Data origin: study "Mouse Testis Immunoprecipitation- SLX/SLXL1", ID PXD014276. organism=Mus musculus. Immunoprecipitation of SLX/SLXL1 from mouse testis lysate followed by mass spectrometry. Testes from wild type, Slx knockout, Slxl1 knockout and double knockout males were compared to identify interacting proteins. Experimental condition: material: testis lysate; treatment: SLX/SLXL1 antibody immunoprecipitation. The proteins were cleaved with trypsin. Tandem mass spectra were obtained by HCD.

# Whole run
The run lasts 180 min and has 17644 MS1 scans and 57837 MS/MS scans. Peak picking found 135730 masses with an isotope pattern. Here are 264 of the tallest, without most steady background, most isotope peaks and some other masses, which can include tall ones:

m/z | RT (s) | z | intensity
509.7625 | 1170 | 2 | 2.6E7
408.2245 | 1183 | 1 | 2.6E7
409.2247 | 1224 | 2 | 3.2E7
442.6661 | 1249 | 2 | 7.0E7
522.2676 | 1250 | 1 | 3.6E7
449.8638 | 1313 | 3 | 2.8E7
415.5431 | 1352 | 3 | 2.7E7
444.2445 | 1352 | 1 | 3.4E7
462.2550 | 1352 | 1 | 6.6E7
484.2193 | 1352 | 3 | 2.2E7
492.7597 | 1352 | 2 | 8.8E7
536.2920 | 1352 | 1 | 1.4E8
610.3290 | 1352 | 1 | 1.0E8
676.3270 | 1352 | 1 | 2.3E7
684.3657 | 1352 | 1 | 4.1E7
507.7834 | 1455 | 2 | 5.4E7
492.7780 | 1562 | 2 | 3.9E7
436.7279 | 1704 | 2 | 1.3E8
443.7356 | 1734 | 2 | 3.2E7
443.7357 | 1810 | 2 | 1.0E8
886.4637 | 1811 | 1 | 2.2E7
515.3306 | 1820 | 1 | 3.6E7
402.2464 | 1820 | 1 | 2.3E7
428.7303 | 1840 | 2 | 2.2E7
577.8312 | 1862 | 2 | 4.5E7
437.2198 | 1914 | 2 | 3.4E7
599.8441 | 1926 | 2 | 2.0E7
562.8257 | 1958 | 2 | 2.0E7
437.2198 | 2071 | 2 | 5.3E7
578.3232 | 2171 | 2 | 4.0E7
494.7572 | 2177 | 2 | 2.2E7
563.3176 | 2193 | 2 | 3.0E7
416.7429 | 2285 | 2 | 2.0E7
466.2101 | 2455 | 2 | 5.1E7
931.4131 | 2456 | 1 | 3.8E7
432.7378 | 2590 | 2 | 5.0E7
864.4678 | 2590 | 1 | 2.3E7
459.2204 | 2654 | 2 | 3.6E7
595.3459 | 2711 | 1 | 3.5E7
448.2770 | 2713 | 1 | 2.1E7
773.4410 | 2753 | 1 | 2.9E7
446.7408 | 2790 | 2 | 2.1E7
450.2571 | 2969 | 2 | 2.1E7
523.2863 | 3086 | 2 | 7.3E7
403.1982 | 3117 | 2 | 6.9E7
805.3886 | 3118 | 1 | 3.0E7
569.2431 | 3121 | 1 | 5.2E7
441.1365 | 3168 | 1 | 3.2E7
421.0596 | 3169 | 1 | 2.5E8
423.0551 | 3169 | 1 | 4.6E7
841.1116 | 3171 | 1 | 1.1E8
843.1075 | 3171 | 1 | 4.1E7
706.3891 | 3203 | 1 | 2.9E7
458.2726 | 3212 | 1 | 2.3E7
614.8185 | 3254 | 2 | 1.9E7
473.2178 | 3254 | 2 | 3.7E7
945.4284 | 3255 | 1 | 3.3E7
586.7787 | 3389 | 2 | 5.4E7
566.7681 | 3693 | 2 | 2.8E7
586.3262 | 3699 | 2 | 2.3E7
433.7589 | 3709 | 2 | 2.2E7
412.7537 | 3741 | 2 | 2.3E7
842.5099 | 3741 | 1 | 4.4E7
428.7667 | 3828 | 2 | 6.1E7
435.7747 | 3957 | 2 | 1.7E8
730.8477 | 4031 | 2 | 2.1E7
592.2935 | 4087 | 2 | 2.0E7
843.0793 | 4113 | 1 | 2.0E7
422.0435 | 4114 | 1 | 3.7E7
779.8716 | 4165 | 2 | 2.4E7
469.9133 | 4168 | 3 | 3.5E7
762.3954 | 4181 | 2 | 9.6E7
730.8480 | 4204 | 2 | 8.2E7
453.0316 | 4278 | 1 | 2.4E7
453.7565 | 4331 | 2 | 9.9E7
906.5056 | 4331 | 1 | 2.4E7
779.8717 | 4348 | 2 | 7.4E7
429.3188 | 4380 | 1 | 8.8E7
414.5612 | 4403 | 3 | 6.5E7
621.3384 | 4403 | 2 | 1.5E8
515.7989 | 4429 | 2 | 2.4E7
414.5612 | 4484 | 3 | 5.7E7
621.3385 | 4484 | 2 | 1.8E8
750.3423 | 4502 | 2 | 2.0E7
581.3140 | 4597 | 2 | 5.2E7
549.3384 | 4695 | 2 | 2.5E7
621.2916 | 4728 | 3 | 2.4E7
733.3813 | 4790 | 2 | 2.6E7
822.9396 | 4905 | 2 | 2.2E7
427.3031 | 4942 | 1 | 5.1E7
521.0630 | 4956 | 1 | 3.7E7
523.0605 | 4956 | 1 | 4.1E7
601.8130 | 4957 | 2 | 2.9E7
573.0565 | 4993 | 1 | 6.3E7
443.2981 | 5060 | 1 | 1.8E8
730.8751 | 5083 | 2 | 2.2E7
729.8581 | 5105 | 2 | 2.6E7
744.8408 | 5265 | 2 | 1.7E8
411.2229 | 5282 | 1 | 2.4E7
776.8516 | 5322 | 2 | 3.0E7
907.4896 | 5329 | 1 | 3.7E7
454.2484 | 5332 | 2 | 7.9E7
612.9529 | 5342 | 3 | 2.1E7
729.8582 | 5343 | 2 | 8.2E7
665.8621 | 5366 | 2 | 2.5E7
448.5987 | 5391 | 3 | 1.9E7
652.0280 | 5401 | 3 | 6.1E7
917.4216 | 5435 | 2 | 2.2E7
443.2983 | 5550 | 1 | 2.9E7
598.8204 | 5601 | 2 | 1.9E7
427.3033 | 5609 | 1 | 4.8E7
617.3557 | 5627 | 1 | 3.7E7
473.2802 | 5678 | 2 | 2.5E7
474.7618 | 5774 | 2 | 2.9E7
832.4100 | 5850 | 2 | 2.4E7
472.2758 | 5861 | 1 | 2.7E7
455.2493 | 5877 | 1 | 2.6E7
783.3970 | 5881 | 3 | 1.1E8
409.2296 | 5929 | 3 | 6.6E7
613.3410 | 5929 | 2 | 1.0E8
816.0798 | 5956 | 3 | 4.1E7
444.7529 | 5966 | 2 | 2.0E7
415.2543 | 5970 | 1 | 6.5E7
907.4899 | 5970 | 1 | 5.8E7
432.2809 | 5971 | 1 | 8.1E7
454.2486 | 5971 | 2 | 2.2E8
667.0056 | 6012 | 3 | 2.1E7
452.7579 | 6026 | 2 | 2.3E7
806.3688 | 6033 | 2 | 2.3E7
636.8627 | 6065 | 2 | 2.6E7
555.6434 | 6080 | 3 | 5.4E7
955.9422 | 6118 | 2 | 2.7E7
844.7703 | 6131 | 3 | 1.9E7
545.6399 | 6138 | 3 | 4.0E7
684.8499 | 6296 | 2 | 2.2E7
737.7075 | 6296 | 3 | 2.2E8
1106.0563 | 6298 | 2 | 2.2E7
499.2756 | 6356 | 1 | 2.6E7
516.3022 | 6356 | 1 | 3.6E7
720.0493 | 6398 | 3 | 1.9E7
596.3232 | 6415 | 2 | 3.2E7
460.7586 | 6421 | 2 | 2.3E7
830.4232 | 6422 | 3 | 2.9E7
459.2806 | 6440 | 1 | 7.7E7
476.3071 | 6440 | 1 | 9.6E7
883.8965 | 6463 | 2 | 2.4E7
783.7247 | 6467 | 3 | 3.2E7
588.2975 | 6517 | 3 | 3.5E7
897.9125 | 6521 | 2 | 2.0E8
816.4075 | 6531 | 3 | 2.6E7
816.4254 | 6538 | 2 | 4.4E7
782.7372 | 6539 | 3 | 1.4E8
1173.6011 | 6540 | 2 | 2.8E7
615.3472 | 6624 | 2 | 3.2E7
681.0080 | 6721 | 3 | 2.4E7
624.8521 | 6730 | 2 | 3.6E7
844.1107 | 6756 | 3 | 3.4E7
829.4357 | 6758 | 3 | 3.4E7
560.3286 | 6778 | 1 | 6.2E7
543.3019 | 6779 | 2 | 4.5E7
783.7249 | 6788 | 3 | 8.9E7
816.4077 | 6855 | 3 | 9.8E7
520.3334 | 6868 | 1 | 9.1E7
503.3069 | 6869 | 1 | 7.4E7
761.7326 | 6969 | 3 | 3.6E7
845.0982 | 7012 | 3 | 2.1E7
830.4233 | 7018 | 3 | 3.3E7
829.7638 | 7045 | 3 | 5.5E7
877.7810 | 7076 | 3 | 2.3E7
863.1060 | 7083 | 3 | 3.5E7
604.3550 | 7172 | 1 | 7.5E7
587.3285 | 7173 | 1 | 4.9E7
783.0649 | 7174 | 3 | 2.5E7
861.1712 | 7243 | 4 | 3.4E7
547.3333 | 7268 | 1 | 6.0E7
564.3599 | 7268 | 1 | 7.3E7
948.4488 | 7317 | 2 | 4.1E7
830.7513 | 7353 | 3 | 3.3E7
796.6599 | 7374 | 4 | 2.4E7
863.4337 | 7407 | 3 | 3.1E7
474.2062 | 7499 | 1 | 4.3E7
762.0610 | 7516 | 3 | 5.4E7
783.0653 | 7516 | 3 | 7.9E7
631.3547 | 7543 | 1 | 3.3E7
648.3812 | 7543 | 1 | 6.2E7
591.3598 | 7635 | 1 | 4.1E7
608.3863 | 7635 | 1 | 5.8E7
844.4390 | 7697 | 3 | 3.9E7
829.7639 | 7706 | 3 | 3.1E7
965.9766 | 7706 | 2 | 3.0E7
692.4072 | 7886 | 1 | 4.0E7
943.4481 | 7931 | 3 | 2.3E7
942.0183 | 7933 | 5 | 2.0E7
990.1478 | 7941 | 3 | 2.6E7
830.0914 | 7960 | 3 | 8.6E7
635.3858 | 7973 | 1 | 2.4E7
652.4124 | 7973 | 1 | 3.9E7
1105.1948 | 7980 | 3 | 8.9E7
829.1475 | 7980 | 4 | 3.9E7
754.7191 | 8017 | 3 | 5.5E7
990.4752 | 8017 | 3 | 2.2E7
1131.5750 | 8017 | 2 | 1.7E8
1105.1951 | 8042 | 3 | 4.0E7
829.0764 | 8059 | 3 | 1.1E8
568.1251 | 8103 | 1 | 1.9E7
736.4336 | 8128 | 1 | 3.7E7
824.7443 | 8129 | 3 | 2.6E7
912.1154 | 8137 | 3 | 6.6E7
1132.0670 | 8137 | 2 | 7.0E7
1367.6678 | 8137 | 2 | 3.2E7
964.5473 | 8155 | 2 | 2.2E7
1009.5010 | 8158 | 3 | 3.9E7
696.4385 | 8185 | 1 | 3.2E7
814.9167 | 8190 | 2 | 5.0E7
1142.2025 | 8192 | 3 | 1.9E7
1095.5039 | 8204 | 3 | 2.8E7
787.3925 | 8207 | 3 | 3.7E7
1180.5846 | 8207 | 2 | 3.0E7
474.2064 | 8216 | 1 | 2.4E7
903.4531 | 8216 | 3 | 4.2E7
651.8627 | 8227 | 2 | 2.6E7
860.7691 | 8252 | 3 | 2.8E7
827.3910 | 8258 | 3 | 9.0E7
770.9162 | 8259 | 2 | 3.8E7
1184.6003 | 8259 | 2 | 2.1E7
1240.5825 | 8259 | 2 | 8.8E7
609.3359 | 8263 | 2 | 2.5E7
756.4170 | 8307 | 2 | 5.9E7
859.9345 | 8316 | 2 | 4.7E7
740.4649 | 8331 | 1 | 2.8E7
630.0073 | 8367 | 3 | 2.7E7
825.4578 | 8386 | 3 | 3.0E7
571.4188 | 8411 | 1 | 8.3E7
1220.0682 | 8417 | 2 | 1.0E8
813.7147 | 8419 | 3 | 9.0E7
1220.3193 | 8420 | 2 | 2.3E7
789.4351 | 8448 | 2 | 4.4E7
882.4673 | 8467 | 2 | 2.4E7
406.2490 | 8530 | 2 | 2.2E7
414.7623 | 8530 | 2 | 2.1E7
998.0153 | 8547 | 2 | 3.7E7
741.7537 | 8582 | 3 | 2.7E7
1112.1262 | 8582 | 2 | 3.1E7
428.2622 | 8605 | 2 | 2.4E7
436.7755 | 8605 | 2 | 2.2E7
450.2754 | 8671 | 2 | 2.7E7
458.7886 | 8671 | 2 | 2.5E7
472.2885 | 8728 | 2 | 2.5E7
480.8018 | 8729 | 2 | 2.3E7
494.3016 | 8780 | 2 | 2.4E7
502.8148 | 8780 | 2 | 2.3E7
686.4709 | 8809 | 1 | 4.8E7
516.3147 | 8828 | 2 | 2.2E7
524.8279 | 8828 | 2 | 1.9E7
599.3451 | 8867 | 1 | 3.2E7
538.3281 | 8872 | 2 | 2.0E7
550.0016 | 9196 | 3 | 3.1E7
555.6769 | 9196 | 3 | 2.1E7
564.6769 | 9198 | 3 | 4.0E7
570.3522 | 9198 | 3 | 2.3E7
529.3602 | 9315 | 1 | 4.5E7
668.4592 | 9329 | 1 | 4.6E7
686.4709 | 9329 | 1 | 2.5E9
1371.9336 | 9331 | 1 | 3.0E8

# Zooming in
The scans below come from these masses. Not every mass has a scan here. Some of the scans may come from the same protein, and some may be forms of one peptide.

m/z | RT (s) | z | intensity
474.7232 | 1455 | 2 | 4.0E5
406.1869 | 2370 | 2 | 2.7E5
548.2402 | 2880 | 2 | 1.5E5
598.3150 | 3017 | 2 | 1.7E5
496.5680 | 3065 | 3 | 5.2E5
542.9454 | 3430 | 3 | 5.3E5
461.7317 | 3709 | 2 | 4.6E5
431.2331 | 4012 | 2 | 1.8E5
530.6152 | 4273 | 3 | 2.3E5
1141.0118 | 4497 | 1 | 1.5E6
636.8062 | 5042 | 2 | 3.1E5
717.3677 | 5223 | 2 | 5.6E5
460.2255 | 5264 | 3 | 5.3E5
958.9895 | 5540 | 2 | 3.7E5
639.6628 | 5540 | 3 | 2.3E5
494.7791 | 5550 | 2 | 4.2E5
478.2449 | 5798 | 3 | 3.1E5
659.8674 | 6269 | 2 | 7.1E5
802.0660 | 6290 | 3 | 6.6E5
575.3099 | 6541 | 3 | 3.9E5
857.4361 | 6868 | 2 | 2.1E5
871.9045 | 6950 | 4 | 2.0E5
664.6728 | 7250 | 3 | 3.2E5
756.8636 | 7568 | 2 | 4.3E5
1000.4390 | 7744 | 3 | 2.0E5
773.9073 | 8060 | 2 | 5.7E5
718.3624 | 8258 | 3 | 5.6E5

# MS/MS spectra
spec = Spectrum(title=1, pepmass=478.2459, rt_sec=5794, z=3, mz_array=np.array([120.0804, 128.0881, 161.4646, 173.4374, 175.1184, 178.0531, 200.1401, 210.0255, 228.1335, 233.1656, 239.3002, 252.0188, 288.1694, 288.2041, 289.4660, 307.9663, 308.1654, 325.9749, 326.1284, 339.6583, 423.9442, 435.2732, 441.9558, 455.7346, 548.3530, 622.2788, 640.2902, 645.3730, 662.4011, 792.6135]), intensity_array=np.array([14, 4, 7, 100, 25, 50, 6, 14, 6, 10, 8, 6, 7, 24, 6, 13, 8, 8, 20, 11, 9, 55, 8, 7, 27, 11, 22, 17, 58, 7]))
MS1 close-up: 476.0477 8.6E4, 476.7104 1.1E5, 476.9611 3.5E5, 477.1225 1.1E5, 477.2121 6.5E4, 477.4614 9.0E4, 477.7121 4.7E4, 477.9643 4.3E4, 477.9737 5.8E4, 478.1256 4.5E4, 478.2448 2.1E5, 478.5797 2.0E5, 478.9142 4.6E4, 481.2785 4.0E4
Leading candidate: MGHLNSMNIFLR (near certain)
What each peak is: 175.1184: y1+, 288.2041: y2+, 435.2732: y3+, 548.3530: y4+, 662.4011: y5+, 326.1284: b3+, 640.2902: b6+, 645.3730: y5-NH3+, 622.2788: b6-H2O+, 200.1401: internal LN-CO, 228.1335: internal LN, 120.0804: immonium F

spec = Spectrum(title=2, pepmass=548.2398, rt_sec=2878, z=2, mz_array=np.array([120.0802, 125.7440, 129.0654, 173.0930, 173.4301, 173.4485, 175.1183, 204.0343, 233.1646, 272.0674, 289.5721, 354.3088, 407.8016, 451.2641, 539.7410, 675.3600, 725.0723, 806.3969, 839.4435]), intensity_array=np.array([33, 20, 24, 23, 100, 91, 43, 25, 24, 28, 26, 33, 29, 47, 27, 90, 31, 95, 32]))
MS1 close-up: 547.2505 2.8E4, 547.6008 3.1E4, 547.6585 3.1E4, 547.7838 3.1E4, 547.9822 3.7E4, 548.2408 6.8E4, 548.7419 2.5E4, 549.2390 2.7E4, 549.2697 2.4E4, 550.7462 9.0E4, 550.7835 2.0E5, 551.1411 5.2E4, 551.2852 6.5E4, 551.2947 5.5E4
Leading candidate: EC(cam)MSHYLR (near certain)
What each peak is: 175.1183: y1+, 451.2641: y3+, 675.3600: y5+, 806.3969: y6+, 272.0674: b2-H2O+

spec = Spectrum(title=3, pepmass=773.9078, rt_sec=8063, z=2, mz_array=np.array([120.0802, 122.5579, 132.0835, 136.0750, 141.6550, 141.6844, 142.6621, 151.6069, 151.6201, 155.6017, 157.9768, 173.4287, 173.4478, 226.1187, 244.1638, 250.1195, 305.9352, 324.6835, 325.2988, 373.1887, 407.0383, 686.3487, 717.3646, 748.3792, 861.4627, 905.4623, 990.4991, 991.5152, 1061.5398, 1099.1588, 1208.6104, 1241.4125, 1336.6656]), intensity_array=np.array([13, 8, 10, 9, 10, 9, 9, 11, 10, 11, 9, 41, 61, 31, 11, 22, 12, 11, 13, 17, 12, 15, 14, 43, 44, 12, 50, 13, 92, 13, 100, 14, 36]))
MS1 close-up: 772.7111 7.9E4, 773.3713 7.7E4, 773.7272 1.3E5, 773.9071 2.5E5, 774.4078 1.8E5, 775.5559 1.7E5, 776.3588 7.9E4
Leading candidate: LPQFAEIMNQISR (near certain)
What each peak is: 748.3792: y6+, 861.4627: y7+, 990.4991: y8+, 1061.5398: y9+, 1208.6104: y10+, 1336.6656: y11+, 717.3646: y12++, 686.3487: b6+, 226.1187: internal PQ, 373.1887: internal PQF, 120.0802: immonium F

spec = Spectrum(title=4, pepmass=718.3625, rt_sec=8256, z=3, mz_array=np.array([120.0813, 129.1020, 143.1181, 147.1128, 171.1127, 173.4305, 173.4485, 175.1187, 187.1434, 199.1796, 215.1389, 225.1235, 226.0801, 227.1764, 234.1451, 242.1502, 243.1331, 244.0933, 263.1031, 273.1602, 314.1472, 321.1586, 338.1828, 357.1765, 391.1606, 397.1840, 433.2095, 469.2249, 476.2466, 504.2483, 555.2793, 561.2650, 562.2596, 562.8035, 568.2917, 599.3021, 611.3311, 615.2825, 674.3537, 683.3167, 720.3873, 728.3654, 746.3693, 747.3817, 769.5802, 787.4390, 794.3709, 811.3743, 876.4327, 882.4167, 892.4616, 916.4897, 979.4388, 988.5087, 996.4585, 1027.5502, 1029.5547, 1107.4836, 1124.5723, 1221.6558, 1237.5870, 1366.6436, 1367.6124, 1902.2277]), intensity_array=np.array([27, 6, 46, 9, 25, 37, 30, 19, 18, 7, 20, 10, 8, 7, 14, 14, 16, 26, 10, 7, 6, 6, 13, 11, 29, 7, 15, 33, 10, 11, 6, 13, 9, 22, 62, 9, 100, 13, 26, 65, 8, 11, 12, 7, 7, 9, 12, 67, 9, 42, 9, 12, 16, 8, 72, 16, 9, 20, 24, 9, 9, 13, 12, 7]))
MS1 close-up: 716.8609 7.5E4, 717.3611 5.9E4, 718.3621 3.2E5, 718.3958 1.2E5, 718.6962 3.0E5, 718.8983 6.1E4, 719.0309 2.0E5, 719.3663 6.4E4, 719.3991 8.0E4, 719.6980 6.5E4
Leading candidate: AVFDQIIELQNAQDVMYR (near certain)
What each peak is: 175.1187: y1+, 338.1828: y2+, 469.2249: y3+, 568.2917: y4+, 683.3167: y5+, 811.3743: y6+, 882.4167: y7+, 996.4585: y8+, 1237.5870: y10+, 1366.6436: y11+, 171.1127: b2+, 433.2095: b4+, 561.2650: b5+, 674.3537: b6+, 787.4390: b7+, 916.4897: b8+, 1029.5547: b9+, 321.1586: y2-NH3+, 397.1840: y6-H2O++, 979.4388: y8-NH3+, 1107.4836: y9-NH3+, 143.1181: a2+, 199.1796: internal II-CO, 215.1389: internal IE-CO, 225.1235: internal IE-H2O, 227.1764: internal II, 242.1502: internal QI, 243.1331: internal IE, 244.0933: internal DQ, 263.1031: internal FD, 314.1472: internal QNA, 357.1765: internal DQI, 391.1606: internal FDQ, 504.2483: internal FDQI, 120.0813: immonium F

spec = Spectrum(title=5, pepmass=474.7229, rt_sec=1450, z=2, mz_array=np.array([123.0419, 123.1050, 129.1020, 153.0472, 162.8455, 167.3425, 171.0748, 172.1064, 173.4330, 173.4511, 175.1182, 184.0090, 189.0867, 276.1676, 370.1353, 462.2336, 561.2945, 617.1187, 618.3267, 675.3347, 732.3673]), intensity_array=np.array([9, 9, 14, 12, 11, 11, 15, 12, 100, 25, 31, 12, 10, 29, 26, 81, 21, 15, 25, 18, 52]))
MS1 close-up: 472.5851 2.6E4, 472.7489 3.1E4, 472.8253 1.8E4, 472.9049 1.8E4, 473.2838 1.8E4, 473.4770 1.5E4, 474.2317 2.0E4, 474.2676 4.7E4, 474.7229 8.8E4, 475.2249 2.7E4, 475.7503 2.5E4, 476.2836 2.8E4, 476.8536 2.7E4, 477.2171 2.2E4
Leading candidate: ESGGGVGETR (near certain)
What each peak is: 175.1182: y1+, 276.1676: y2+, 462.2336: y4+, 561.2945: y5+, 618.3267: y6+, 675.3347: y7+, 732.3673: y8+, 370.1353: b5-H2O+, 189.0867: a2+

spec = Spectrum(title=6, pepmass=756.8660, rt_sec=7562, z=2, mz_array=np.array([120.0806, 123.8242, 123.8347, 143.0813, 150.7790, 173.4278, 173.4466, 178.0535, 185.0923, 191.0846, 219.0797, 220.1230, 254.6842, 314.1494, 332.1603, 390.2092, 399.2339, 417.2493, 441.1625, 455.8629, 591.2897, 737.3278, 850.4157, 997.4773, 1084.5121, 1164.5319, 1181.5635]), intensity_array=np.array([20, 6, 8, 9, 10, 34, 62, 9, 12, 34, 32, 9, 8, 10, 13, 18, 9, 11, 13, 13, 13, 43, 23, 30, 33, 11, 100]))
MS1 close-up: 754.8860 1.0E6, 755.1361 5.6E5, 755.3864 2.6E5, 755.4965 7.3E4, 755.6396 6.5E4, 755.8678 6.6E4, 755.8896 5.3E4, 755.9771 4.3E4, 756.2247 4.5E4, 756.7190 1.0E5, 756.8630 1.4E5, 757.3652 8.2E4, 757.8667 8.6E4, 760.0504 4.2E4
Leading candidate: SMIPSFITMDQSR (near certain)
What each peak is: 390.2092: y3+, 737.3278: y6+, 850.4157: y7+, 997.4773: y8+, 1084.5121: y9+, 1181.5635: y10+, 591.2897: y10++, 219.0797: b2+, 332.1603: b3+, 1164.5319: y10-NH3+, 314.1494: b3-H2O+, 191.0846: a2+, 185.0923: internal PS, 120.0806: immonium F

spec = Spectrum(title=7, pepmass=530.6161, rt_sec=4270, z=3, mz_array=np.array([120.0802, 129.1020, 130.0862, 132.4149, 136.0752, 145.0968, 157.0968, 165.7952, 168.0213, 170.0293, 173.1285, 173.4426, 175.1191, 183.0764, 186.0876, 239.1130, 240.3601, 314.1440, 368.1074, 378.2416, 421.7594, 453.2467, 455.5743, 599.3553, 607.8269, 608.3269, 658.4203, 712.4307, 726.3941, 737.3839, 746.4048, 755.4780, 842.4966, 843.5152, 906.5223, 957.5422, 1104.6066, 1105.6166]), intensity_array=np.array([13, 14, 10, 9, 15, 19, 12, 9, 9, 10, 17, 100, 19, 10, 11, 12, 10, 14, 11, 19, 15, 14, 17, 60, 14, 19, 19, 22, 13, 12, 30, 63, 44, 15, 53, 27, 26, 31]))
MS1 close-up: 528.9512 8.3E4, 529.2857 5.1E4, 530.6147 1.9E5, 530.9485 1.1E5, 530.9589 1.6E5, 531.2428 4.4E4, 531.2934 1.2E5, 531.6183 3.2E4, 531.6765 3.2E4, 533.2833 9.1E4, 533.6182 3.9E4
Leading candidate: ATNAQFDSPEILKR (very likely)
What each peak is: 175.1191: y1+, 658.4203: y5+, 755.4780: y6+, 378.2416: y6++, 421.7594: y7++, 957.5422: y8+, 1104.6066: y9+, 607.8269: y10-H2O++, 608.3269: y10-NH3++, 145.0968: a2+, 314.1440: internal NAQ, 120.0802: immonium F, 1105.6166: y9+ isotope

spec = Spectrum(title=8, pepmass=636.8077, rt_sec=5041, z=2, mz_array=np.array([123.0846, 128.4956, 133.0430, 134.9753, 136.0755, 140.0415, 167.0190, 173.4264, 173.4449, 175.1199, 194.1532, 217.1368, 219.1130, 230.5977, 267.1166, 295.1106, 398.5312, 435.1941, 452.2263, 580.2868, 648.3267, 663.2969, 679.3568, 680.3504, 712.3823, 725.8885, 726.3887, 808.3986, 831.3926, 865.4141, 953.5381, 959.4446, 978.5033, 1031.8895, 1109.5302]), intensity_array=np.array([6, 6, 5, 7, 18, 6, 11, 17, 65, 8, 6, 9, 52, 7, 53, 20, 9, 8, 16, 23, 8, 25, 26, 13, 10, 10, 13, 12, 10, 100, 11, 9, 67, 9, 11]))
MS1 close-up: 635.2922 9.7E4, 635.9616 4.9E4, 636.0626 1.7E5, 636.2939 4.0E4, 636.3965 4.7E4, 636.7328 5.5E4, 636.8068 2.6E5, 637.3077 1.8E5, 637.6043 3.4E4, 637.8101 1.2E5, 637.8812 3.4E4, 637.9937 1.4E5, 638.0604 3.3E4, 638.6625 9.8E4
Leading candidate: YMIGEVQYGGR (near certain)
What each peak is: 175.1199: y1+, 452.2263: y4+, 580.2868: y5+, 679.3568: y6+, 808.3986: y7+, 865.4141: y8+, 978.5033: y9+, 1109.5302: y10+, 295.1106: b2+, 435.1941: y4-NH3+, 267.1166: a2+, 136.0755: immonium Y

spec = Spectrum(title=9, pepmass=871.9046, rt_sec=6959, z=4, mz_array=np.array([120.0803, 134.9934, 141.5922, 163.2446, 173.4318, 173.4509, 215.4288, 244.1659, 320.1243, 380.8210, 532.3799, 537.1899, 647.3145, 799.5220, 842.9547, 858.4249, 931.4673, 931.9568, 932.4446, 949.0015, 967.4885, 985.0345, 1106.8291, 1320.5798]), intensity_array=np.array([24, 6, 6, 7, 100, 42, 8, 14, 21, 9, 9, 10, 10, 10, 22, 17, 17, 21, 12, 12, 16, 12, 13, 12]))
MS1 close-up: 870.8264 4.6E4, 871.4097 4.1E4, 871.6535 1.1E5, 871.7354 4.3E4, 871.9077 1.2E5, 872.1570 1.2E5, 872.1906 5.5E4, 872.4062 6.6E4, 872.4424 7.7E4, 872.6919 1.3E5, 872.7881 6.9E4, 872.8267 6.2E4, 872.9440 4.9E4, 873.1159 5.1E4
Leading candidate: not identified

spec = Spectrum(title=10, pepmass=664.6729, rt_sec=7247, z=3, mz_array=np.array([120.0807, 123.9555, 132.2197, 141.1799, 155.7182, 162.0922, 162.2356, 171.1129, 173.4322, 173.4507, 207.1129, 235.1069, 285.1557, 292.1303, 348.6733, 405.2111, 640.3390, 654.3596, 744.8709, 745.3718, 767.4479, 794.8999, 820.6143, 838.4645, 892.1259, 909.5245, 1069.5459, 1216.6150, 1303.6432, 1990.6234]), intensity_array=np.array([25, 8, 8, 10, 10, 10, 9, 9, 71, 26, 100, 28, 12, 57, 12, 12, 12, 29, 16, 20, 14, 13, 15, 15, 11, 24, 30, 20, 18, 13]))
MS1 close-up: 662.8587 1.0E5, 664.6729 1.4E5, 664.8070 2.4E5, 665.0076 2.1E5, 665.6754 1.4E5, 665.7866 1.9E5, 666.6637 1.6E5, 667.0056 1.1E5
Leading candidate: SFGLVGQSFC(cam)AALHQELK (near certain)
What each peak is: 654.3596: y5+, 767.4479: y6+, 838.4645: y7+, 909.5245: y8+, 1069.5459: y9+, 1216.6150: y10+, 1303.6432: y11+, 744.8709: y13++, 235.1069: b2+, 292.1303: b3+, 405.2111: b4+, 207.1129: a2+, 171.1129: internal GL, 285.1557: internal VGQ, 120.0807: immonium F, 745.3718: y13++ isotope

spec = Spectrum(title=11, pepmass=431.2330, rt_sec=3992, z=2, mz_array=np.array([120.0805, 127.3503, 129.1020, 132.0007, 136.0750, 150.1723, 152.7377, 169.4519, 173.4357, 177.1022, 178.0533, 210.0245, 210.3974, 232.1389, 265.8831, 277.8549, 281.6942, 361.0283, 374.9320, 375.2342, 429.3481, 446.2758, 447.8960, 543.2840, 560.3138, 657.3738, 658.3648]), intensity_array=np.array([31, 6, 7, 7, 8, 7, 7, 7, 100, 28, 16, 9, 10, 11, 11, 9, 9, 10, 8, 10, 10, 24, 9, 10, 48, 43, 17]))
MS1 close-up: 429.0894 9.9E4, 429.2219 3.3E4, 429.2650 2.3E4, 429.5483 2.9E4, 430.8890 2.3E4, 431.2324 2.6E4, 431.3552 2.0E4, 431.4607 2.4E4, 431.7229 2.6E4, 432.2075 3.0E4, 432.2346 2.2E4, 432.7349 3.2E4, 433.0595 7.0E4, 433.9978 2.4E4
Leading candidate: GFPNALSR (near certain)
What each peak is: 375.2342: y3+, 446.2758: y4+, 560.3138: y5+, 657.3738: y6+, 543.2840: y5-NH3+, 177.1022: a2+, 120.0805: immonium F

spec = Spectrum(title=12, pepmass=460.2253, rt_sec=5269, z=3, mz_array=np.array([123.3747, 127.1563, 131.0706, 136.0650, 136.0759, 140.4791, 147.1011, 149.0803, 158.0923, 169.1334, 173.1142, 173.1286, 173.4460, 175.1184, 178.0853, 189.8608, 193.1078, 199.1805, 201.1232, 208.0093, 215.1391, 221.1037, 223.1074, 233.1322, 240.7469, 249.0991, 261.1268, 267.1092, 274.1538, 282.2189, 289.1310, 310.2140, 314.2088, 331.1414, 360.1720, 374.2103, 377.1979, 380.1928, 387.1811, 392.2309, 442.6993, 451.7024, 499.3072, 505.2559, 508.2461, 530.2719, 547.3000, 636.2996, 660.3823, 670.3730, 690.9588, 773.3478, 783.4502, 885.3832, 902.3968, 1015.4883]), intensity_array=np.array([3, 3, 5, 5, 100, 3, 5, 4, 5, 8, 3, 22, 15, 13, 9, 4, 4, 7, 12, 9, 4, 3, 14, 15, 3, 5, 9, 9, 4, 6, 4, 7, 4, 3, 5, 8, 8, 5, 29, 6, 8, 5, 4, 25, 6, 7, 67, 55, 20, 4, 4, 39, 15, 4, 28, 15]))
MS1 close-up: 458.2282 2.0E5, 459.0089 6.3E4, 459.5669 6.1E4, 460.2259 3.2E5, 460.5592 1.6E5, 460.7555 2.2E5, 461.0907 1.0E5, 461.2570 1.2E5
Leading candidate: YSLLEHMQAMR (near certain)
What each peak is: 175.1184: y1+, 377.1979: y3+, 505.2559: y4+, 636.2996: y5+, 773.3478: y6+, 387.1811: y6++, 902.3968: y7+, 451.7024: y7++, 1015.4883: y8+, 508.2461: y8++, 158.0923: y1-NH3+, 289.1310: y2-NH3+, 360.1720: y3-NH3+, 885.3832: y7-NH3+, 442.6993: y7-H2O++, 223.1074: a2+, 173.1286: internal SL-CO, 201.1232: internal SL, 249.0991: internal EH-H2O, 267.1092: internal EH, 314.2088: internal SLL, 331.1414: internal MQA, 380.1928: internal LEH, 136.0759: immonium Y

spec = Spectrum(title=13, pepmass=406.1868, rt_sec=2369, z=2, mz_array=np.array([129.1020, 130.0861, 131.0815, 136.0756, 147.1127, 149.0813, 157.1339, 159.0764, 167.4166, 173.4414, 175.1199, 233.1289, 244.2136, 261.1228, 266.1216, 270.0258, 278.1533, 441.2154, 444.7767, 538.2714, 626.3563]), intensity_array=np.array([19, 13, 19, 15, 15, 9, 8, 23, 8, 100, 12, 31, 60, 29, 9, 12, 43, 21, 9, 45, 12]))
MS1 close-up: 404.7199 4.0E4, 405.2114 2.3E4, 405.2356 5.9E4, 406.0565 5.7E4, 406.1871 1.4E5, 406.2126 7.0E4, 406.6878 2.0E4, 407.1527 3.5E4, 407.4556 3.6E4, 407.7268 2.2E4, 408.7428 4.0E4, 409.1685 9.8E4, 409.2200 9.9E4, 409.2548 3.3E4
Leading candidate: TGDPYMK (near certain)
What each peak is: 147.1127: y1+, 278.1533: y2+, 441.2154: y3+, 538.2714: y4+, 159.0764: b2+, 129.1020: y1-H2O+, 130.0861: y1-NH3+, 131.0815: a2+, 233.1289: internal PY-CO, 261.1228: internal PY, 136.0756: immonium Y

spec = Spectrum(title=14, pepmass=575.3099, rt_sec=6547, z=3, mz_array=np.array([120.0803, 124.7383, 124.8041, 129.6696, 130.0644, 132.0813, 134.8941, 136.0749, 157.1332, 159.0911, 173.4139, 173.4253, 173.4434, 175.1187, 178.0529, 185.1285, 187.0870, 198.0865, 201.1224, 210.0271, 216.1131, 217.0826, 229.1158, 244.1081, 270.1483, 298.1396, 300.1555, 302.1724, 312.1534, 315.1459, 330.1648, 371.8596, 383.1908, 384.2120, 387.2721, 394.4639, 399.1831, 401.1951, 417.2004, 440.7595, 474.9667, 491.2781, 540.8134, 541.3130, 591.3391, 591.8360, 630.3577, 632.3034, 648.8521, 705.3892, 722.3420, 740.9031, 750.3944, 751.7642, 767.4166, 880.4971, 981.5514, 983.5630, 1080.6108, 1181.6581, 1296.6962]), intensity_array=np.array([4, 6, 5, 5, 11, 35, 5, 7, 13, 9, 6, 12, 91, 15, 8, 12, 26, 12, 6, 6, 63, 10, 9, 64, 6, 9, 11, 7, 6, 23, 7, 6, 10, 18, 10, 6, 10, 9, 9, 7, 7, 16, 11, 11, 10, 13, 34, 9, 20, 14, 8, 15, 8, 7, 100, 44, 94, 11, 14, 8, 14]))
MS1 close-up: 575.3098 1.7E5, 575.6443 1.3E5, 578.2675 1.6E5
Leading candidate: GWALDTVTIHNEVLR (near certain)
What each peak is: 175.1187: y1+, 387.2721: y3+, 630.3577: y5+, 767.4166: y6+, 384.2120: y6++, 880.4971: y7+, 440.7595: y7++, 981.5514: y8+, 491.2781: y8++, 1080.6108: y9+, 540.8134: y9++, 1181.6581: y10+, 591.3391: y10++, 1296.6962: y11+, 648.8521: y11++, 705.3892: y12++, 740.9031: y13++, 244.1081: b2+, 315.1459: b3+, 750.3944: y6-NH3+, 216.1131: a2+, 157.1332: internal AL-CO, 185.1285: internal AL, 201.1224: internal TV, 217.0826: internal DT, 300.1555: internal ALD, 302.1724: internal TVT, 312.1534: internal LDT-H2O, 330.1648: internal LDT, 417.2004: internal DTVT, 159.0911: immonium W, 541.3130: y9++ isotope, 591.8360: y10++ isotope

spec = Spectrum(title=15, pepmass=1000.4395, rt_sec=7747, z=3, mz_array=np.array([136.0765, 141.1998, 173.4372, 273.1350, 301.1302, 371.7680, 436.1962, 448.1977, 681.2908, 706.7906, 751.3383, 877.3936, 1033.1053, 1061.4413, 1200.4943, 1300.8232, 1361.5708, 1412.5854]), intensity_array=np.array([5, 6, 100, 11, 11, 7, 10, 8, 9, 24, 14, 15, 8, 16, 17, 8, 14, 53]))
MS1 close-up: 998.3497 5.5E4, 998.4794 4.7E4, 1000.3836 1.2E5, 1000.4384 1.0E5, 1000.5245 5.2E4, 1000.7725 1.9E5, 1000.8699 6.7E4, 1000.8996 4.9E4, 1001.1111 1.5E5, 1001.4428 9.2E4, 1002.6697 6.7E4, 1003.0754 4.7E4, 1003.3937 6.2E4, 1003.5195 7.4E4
Leading candidate: NWFDKDAPEEEIIPDGYNDSLDTC(cam)R (very likely)
What each peak is: 436.1962: y3+, 751.3383: y6+, 1200.4943: y10+, 1412.5854: y12+, 706.7906: y12++, 301.1302: b2+, 448.1977: b3+, 877.3936: b7+, 1361.5708: b11+, 681.2908: b11++, 273.1350: a2+, 136.0765: immonium Y

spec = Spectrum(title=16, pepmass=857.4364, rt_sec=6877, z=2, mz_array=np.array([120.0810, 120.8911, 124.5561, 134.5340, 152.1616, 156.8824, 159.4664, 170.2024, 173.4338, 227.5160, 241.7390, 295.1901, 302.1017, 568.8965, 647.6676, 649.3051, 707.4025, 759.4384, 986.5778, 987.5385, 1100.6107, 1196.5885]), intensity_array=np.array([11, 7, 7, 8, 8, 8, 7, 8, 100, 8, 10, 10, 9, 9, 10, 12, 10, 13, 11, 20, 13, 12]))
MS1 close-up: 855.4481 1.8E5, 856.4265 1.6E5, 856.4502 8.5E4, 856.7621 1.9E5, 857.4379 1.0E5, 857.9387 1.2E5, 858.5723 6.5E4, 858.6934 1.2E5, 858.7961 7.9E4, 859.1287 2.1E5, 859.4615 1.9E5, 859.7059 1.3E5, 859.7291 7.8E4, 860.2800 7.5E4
Leading candidate: EGDPGGTLEVTEAALVR (very likely)
What each peak is: 759.4384: y7+, 987.5385: y9+, 1100.6107: y10+, 302.1017: b3+

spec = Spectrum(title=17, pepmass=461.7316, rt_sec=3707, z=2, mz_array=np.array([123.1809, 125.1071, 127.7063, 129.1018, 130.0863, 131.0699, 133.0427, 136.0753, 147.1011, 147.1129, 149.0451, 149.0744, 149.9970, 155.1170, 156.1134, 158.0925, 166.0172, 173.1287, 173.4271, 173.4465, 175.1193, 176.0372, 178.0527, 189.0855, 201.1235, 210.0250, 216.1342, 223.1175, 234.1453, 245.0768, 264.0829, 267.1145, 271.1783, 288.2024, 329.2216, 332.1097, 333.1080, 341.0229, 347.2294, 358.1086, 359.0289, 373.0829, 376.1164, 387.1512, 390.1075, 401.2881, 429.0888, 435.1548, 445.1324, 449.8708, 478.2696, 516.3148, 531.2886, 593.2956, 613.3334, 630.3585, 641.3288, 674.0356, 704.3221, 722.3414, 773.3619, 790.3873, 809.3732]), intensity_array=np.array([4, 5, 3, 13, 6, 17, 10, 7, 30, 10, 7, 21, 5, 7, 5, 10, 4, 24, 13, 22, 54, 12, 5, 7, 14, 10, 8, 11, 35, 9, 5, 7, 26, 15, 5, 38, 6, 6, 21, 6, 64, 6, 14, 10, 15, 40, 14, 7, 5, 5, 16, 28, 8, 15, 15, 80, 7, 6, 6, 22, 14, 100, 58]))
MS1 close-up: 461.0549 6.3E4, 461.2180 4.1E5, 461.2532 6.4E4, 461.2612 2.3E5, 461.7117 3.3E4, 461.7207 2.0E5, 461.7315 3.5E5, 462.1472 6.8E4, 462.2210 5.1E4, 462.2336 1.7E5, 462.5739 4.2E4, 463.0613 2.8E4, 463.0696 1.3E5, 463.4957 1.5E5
Leading candidate: LSEDMLSK (near certain)
What each peak is: 147.1129: y1+, 234.1453: y2+, 347.2294: y3+, 478.2696: y4+, 593.2956: y5+, 722.3414: y6+, 809.3732: y7+, 201.1235: b2+, 129.1018: y1-H2O+, 130.0863: y1-NH3+, 216.1342: y2-H2O+, 329.2216: y3-H2O+, 704.3221: y6-H2O+, 173.1287: a2+, 332.1097: internal SED, 358.1086: internal EDM-H2O, 376.1164: internal EDM
Looks chimeric with: MC(cam)NDLLR (2+), giving 175.1193: y1+, 288.2024: y2+, 401.2881: y3+, 516.3148: y4+, 630.3585: y5+, 790.3873: y6+

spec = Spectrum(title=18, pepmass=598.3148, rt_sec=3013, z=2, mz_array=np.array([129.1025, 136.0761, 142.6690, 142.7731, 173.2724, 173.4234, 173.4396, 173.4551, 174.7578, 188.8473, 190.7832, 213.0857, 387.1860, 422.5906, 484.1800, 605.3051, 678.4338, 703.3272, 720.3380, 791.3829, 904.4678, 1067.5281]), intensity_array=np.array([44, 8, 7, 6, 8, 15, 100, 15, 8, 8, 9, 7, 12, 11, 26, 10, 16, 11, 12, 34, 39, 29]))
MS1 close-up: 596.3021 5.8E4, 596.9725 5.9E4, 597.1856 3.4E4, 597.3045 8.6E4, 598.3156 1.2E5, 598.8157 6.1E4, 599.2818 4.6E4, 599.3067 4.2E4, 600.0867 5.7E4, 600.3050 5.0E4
Leading candidate: KYIADSLEEK (near certain)
What each peak is: 605.3051: y5+, 720.3380: y6+, 791.3829: y7+, 904.4678: y8+, 1067.5281: y9+, 129.1025: y1-H2O+, 387.1860: y3-H2O+, 703.3272: y6-NH3+, 136.0761: immonium Y

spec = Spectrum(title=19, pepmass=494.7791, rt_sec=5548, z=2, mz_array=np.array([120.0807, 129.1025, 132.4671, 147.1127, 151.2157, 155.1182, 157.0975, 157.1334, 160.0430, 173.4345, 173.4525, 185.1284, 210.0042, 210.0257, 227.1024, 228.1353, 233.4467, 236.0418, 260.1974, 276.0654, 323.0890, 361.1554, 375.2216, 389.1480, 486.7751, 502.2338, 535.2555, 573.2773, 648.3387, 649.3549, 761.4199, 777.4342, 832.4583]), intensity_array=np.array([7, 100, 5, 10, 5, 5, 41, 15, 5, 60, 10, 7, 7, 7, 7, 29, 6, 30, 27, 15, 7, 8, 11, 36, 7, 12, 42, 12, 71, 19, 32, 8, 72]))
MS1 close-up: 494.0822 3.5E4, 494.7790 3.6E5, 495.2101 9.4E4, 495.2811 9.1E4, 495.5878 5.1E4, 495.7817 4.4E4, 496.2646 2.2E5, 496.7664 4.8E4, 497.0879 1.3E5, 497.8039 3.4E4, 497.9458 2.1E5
Leading candidate: GVALLC(cam)DIK (near certain)
What each peak is: 147.1127: y1+, 260.1974: y2+, 375.2216: y3+, 535.2555: y4+, 648.3387: y5+, 761.4199: y6+, 832.4583: y7+, 157.0975: b2+, 228.1353: b3+, 129.1025: a2+, 157.1334: internal AL-CO, 185.1284: internal AL, 276.0654: internal C(cam)D, 389.1480: internal LC(cam)D, 502.2338: internal LLC(cam)D

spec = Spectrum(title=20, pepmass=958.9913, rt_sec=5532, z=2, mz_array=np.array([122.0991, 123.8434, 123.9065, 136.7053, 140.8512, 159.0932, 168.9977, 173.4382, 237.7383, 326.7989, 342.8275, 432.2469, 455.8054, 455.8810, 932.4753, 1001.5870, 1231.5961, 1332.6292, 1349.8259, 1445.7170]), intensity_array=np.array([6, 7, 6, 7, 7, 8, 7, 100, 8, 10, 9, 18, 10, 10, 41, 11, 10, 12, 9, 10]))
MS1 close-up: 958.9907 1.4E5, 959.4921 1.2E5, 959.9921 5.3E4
Leading candidate: LAWTLTGNQPSSQTPTSK (very likely)
What each peak is: 432.2469: y4+, 932.4753: y9+, 1231.5961: y12+, 1332.6292: y13+, 1445.7170: y14+, 159.0932: immonium W

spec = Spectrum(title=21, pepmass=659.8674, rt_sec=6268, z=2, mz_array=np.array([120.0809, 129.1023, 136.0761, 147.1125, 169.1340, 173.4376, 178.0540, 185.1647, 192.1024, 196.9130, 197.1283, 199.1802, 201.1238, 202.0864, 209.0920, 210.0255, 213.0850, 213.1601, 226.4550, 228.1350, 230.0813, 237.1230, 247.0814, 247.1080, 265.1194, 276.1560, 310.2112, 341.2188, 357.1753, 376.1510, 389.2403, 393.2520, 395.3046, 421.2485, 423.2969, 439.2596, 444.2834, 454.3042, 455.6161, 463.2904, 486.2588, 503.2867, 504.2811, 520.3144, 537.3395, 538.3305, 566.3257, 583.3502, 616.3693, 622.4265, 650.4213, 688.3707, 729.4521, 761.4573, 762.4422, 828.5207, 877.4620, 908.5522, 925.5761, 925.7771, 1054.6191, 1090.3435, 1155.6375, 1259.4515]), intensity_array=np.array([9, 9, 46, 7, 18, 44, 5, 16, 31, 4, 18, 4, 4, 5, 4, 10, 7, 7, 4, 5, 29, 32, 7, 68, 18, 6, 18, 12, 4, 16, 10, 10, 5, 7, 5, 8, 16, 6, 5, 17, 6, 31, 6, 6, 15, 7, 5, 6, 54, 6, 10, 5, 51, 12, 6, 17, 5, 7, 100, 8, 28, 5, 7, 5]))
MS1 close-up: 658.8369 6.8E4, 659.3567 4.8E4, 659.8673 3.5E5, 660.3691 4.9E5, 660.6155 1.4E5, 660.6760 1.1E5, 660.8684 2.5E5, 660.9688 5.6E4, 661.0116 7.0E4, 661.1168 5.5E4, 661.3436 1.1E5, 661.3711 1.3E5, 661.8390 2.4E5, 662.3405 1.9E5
Leading candidate: YTEPVILNLEK (near certain)
What each peak is: 147.1125: y1+, 276.1560: y2+, 389.2403: y3+, 503.2867: y4+, 616.3693: y5+, 729.4521: y6+, 828.5207: y7+, 925.5761: y8+, 463.2904: y8++, 1054.6191: y9+, 265.1194: b2+, 129.1023: y1-H2O+, 486.2588: y4-NH3+, 908.5522: y8-NH3+, 247.1080: b2-H2O+, 376.1510: b3-H2O+, 237.1230: a2+, 169.1340: internal PV-CO, 185.1647: internal VI-CO, 197.1283: internal PV, 213.1601: internal VI, 228.1350: internal LN, 310.2112: internal PVI, 341.2188: internal ILN, 357.1753: internal NLE, 423.2969: internal PVIL, 439.2596: internal EPVI, 454.3042: internal ILNL, 537.3395: internal PVILN, 650.4213: internal PVILNL, 136.0761: immonium Y

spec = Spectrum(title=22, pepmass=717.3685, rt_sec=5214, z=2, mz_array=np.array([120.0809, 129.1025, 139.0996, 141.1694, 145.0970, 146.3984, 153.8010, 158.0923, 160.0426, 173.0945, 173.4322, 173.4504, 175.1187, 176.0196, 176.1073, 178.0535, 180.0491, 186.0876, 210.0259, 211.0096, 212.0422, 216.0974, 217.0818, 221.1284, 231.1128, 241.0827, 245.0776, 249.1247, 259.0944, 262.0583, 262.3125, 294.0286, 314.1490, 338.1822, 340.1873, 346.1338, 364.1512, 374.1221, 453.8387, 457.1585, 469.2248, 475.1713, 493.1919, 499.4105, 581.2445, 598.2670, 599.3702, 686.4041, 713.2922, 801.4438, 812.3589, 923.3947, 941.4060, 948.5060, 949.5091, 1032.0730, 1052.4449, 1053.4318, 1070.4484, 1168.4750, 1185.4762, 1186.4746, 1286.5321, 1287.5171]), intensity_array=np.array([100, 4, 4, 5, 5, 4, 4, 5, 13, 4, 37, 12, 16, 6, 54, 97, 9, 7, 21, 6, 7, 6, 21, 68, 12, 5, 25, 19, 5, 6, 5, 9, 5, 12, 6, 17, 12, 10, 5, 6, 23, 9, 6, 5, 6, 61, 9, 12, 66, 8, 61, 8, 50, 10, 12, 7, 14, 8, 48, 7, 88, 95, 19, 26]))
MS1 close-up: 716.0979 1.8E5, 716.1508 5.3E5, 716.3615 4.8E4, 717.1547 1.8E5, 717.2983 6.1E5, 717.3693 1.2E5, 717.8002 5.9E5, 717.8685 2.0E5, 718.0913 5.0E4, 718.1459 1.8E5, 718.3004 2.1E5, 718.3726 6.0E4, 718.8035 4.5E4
Compared with scan 7, the neutral mass is about 156.10 Da lighter. Moved by the same mass: scan 7's y6+ to 599.3702 (y5+ here), y8+ to 801.4438 (y7+ here), y9+ to 948.5060 (y8+ here).
Leading candidate: ATNAQFDSPEILK (very likely)
What each peak is: 599.3702: y5+, 686.4041: y6+, 801.4438: y7+, 948.5060: y8+, 173.0945: b2+, 129.1025: y1-H2O+, 145.0970: a2+, 120.0809: immonium F

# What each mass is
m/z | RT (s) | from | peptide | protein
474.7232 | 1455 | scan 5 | ESGGGVGETR | Dnah8
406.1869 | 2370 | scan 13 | TGDPYMK | Tubgcp3
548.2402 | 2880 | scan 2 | EC(cam)MSHYLR | Tubgcp3
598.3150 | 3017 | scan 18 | KYIADSLEEK | Dnah8
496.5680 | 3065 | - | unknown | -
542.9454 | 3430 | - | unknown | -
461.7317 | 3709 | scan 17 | LSEDMLSK | Dnah8
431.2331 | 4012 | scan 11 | GFPNALSR | Tubgcp3
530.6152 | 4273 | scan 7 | ATNAQFDSPEILKR | Tubgcp3
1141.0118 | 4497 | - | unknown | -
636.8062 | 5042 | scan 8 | YMIGEVQYGGR | Dnah8
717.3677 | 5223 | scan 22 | ATNAQFDSPEILK | Tubgcp3
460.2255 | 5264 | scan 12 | YSLLEHMQAMR | Tubgcp3
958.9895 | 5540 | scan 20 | LAWTLTGNQPSSQTPTSK | Tubgcp3
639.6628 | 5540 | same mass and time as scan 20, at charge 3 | LAWTLTGNQPSSQTPTSK | Tubgcp3
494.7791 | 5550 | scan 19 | GVALLC(cam)DIK | Dnah8
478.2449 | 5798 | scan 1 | MGHLNSMNIFLR | Dnah8
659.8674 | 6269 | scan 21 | YTEPVILNLEK | Dnah8
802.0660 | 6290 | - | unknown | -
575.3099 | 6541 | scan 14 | GWALDTVTIHNEVLR | Dnah8
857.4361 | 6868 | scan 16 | EGDPGGTLEVTEAALVR | Tubgcp3
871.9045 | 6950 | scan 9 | unknown | -
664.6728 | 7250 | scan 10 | SFGLVGQSFC(cam)AALHQELK | Tubgcp3
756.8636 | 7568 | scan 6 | SMIPSFITMDQSR | Tubgcp3
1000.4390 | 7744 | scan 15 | NWFDKDAPEEEIIPDGYNDSLDTC(cam)R | Dnah8
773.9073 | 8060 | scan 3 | LPQFAEIMNQISR | Dnah8
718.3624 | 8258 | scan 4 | AVFDQIIELQNAQDVMYR | Tubgcp3

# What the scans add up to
- Scans 1, 3, 5, 8, 14, 15, 17, 18, 19 and 21: 10 peptides of Dynein axonemal heavy chain 8 (Dnah8, Q91XQ0). These scans cover residues 4058-4070, 4077-4101, 4120-4140, 4350-4360, 4449-4458, 4465-4472, 4489-4500, 4611-4625 and 4723-4731 of its 4731 residues.
- Scans 2, 4, 6, 7, 10, 11, 12, 13, 16, 20 and 22: 11 peptides of Gamma-tubulin complex component 3 (Tubgcp3, P58854). These scans cover residues 201-226, 234-250, 314-331, 404-410, 467-479, 551-561, 605-618, 653-660 and 775-792 of its 905 residues.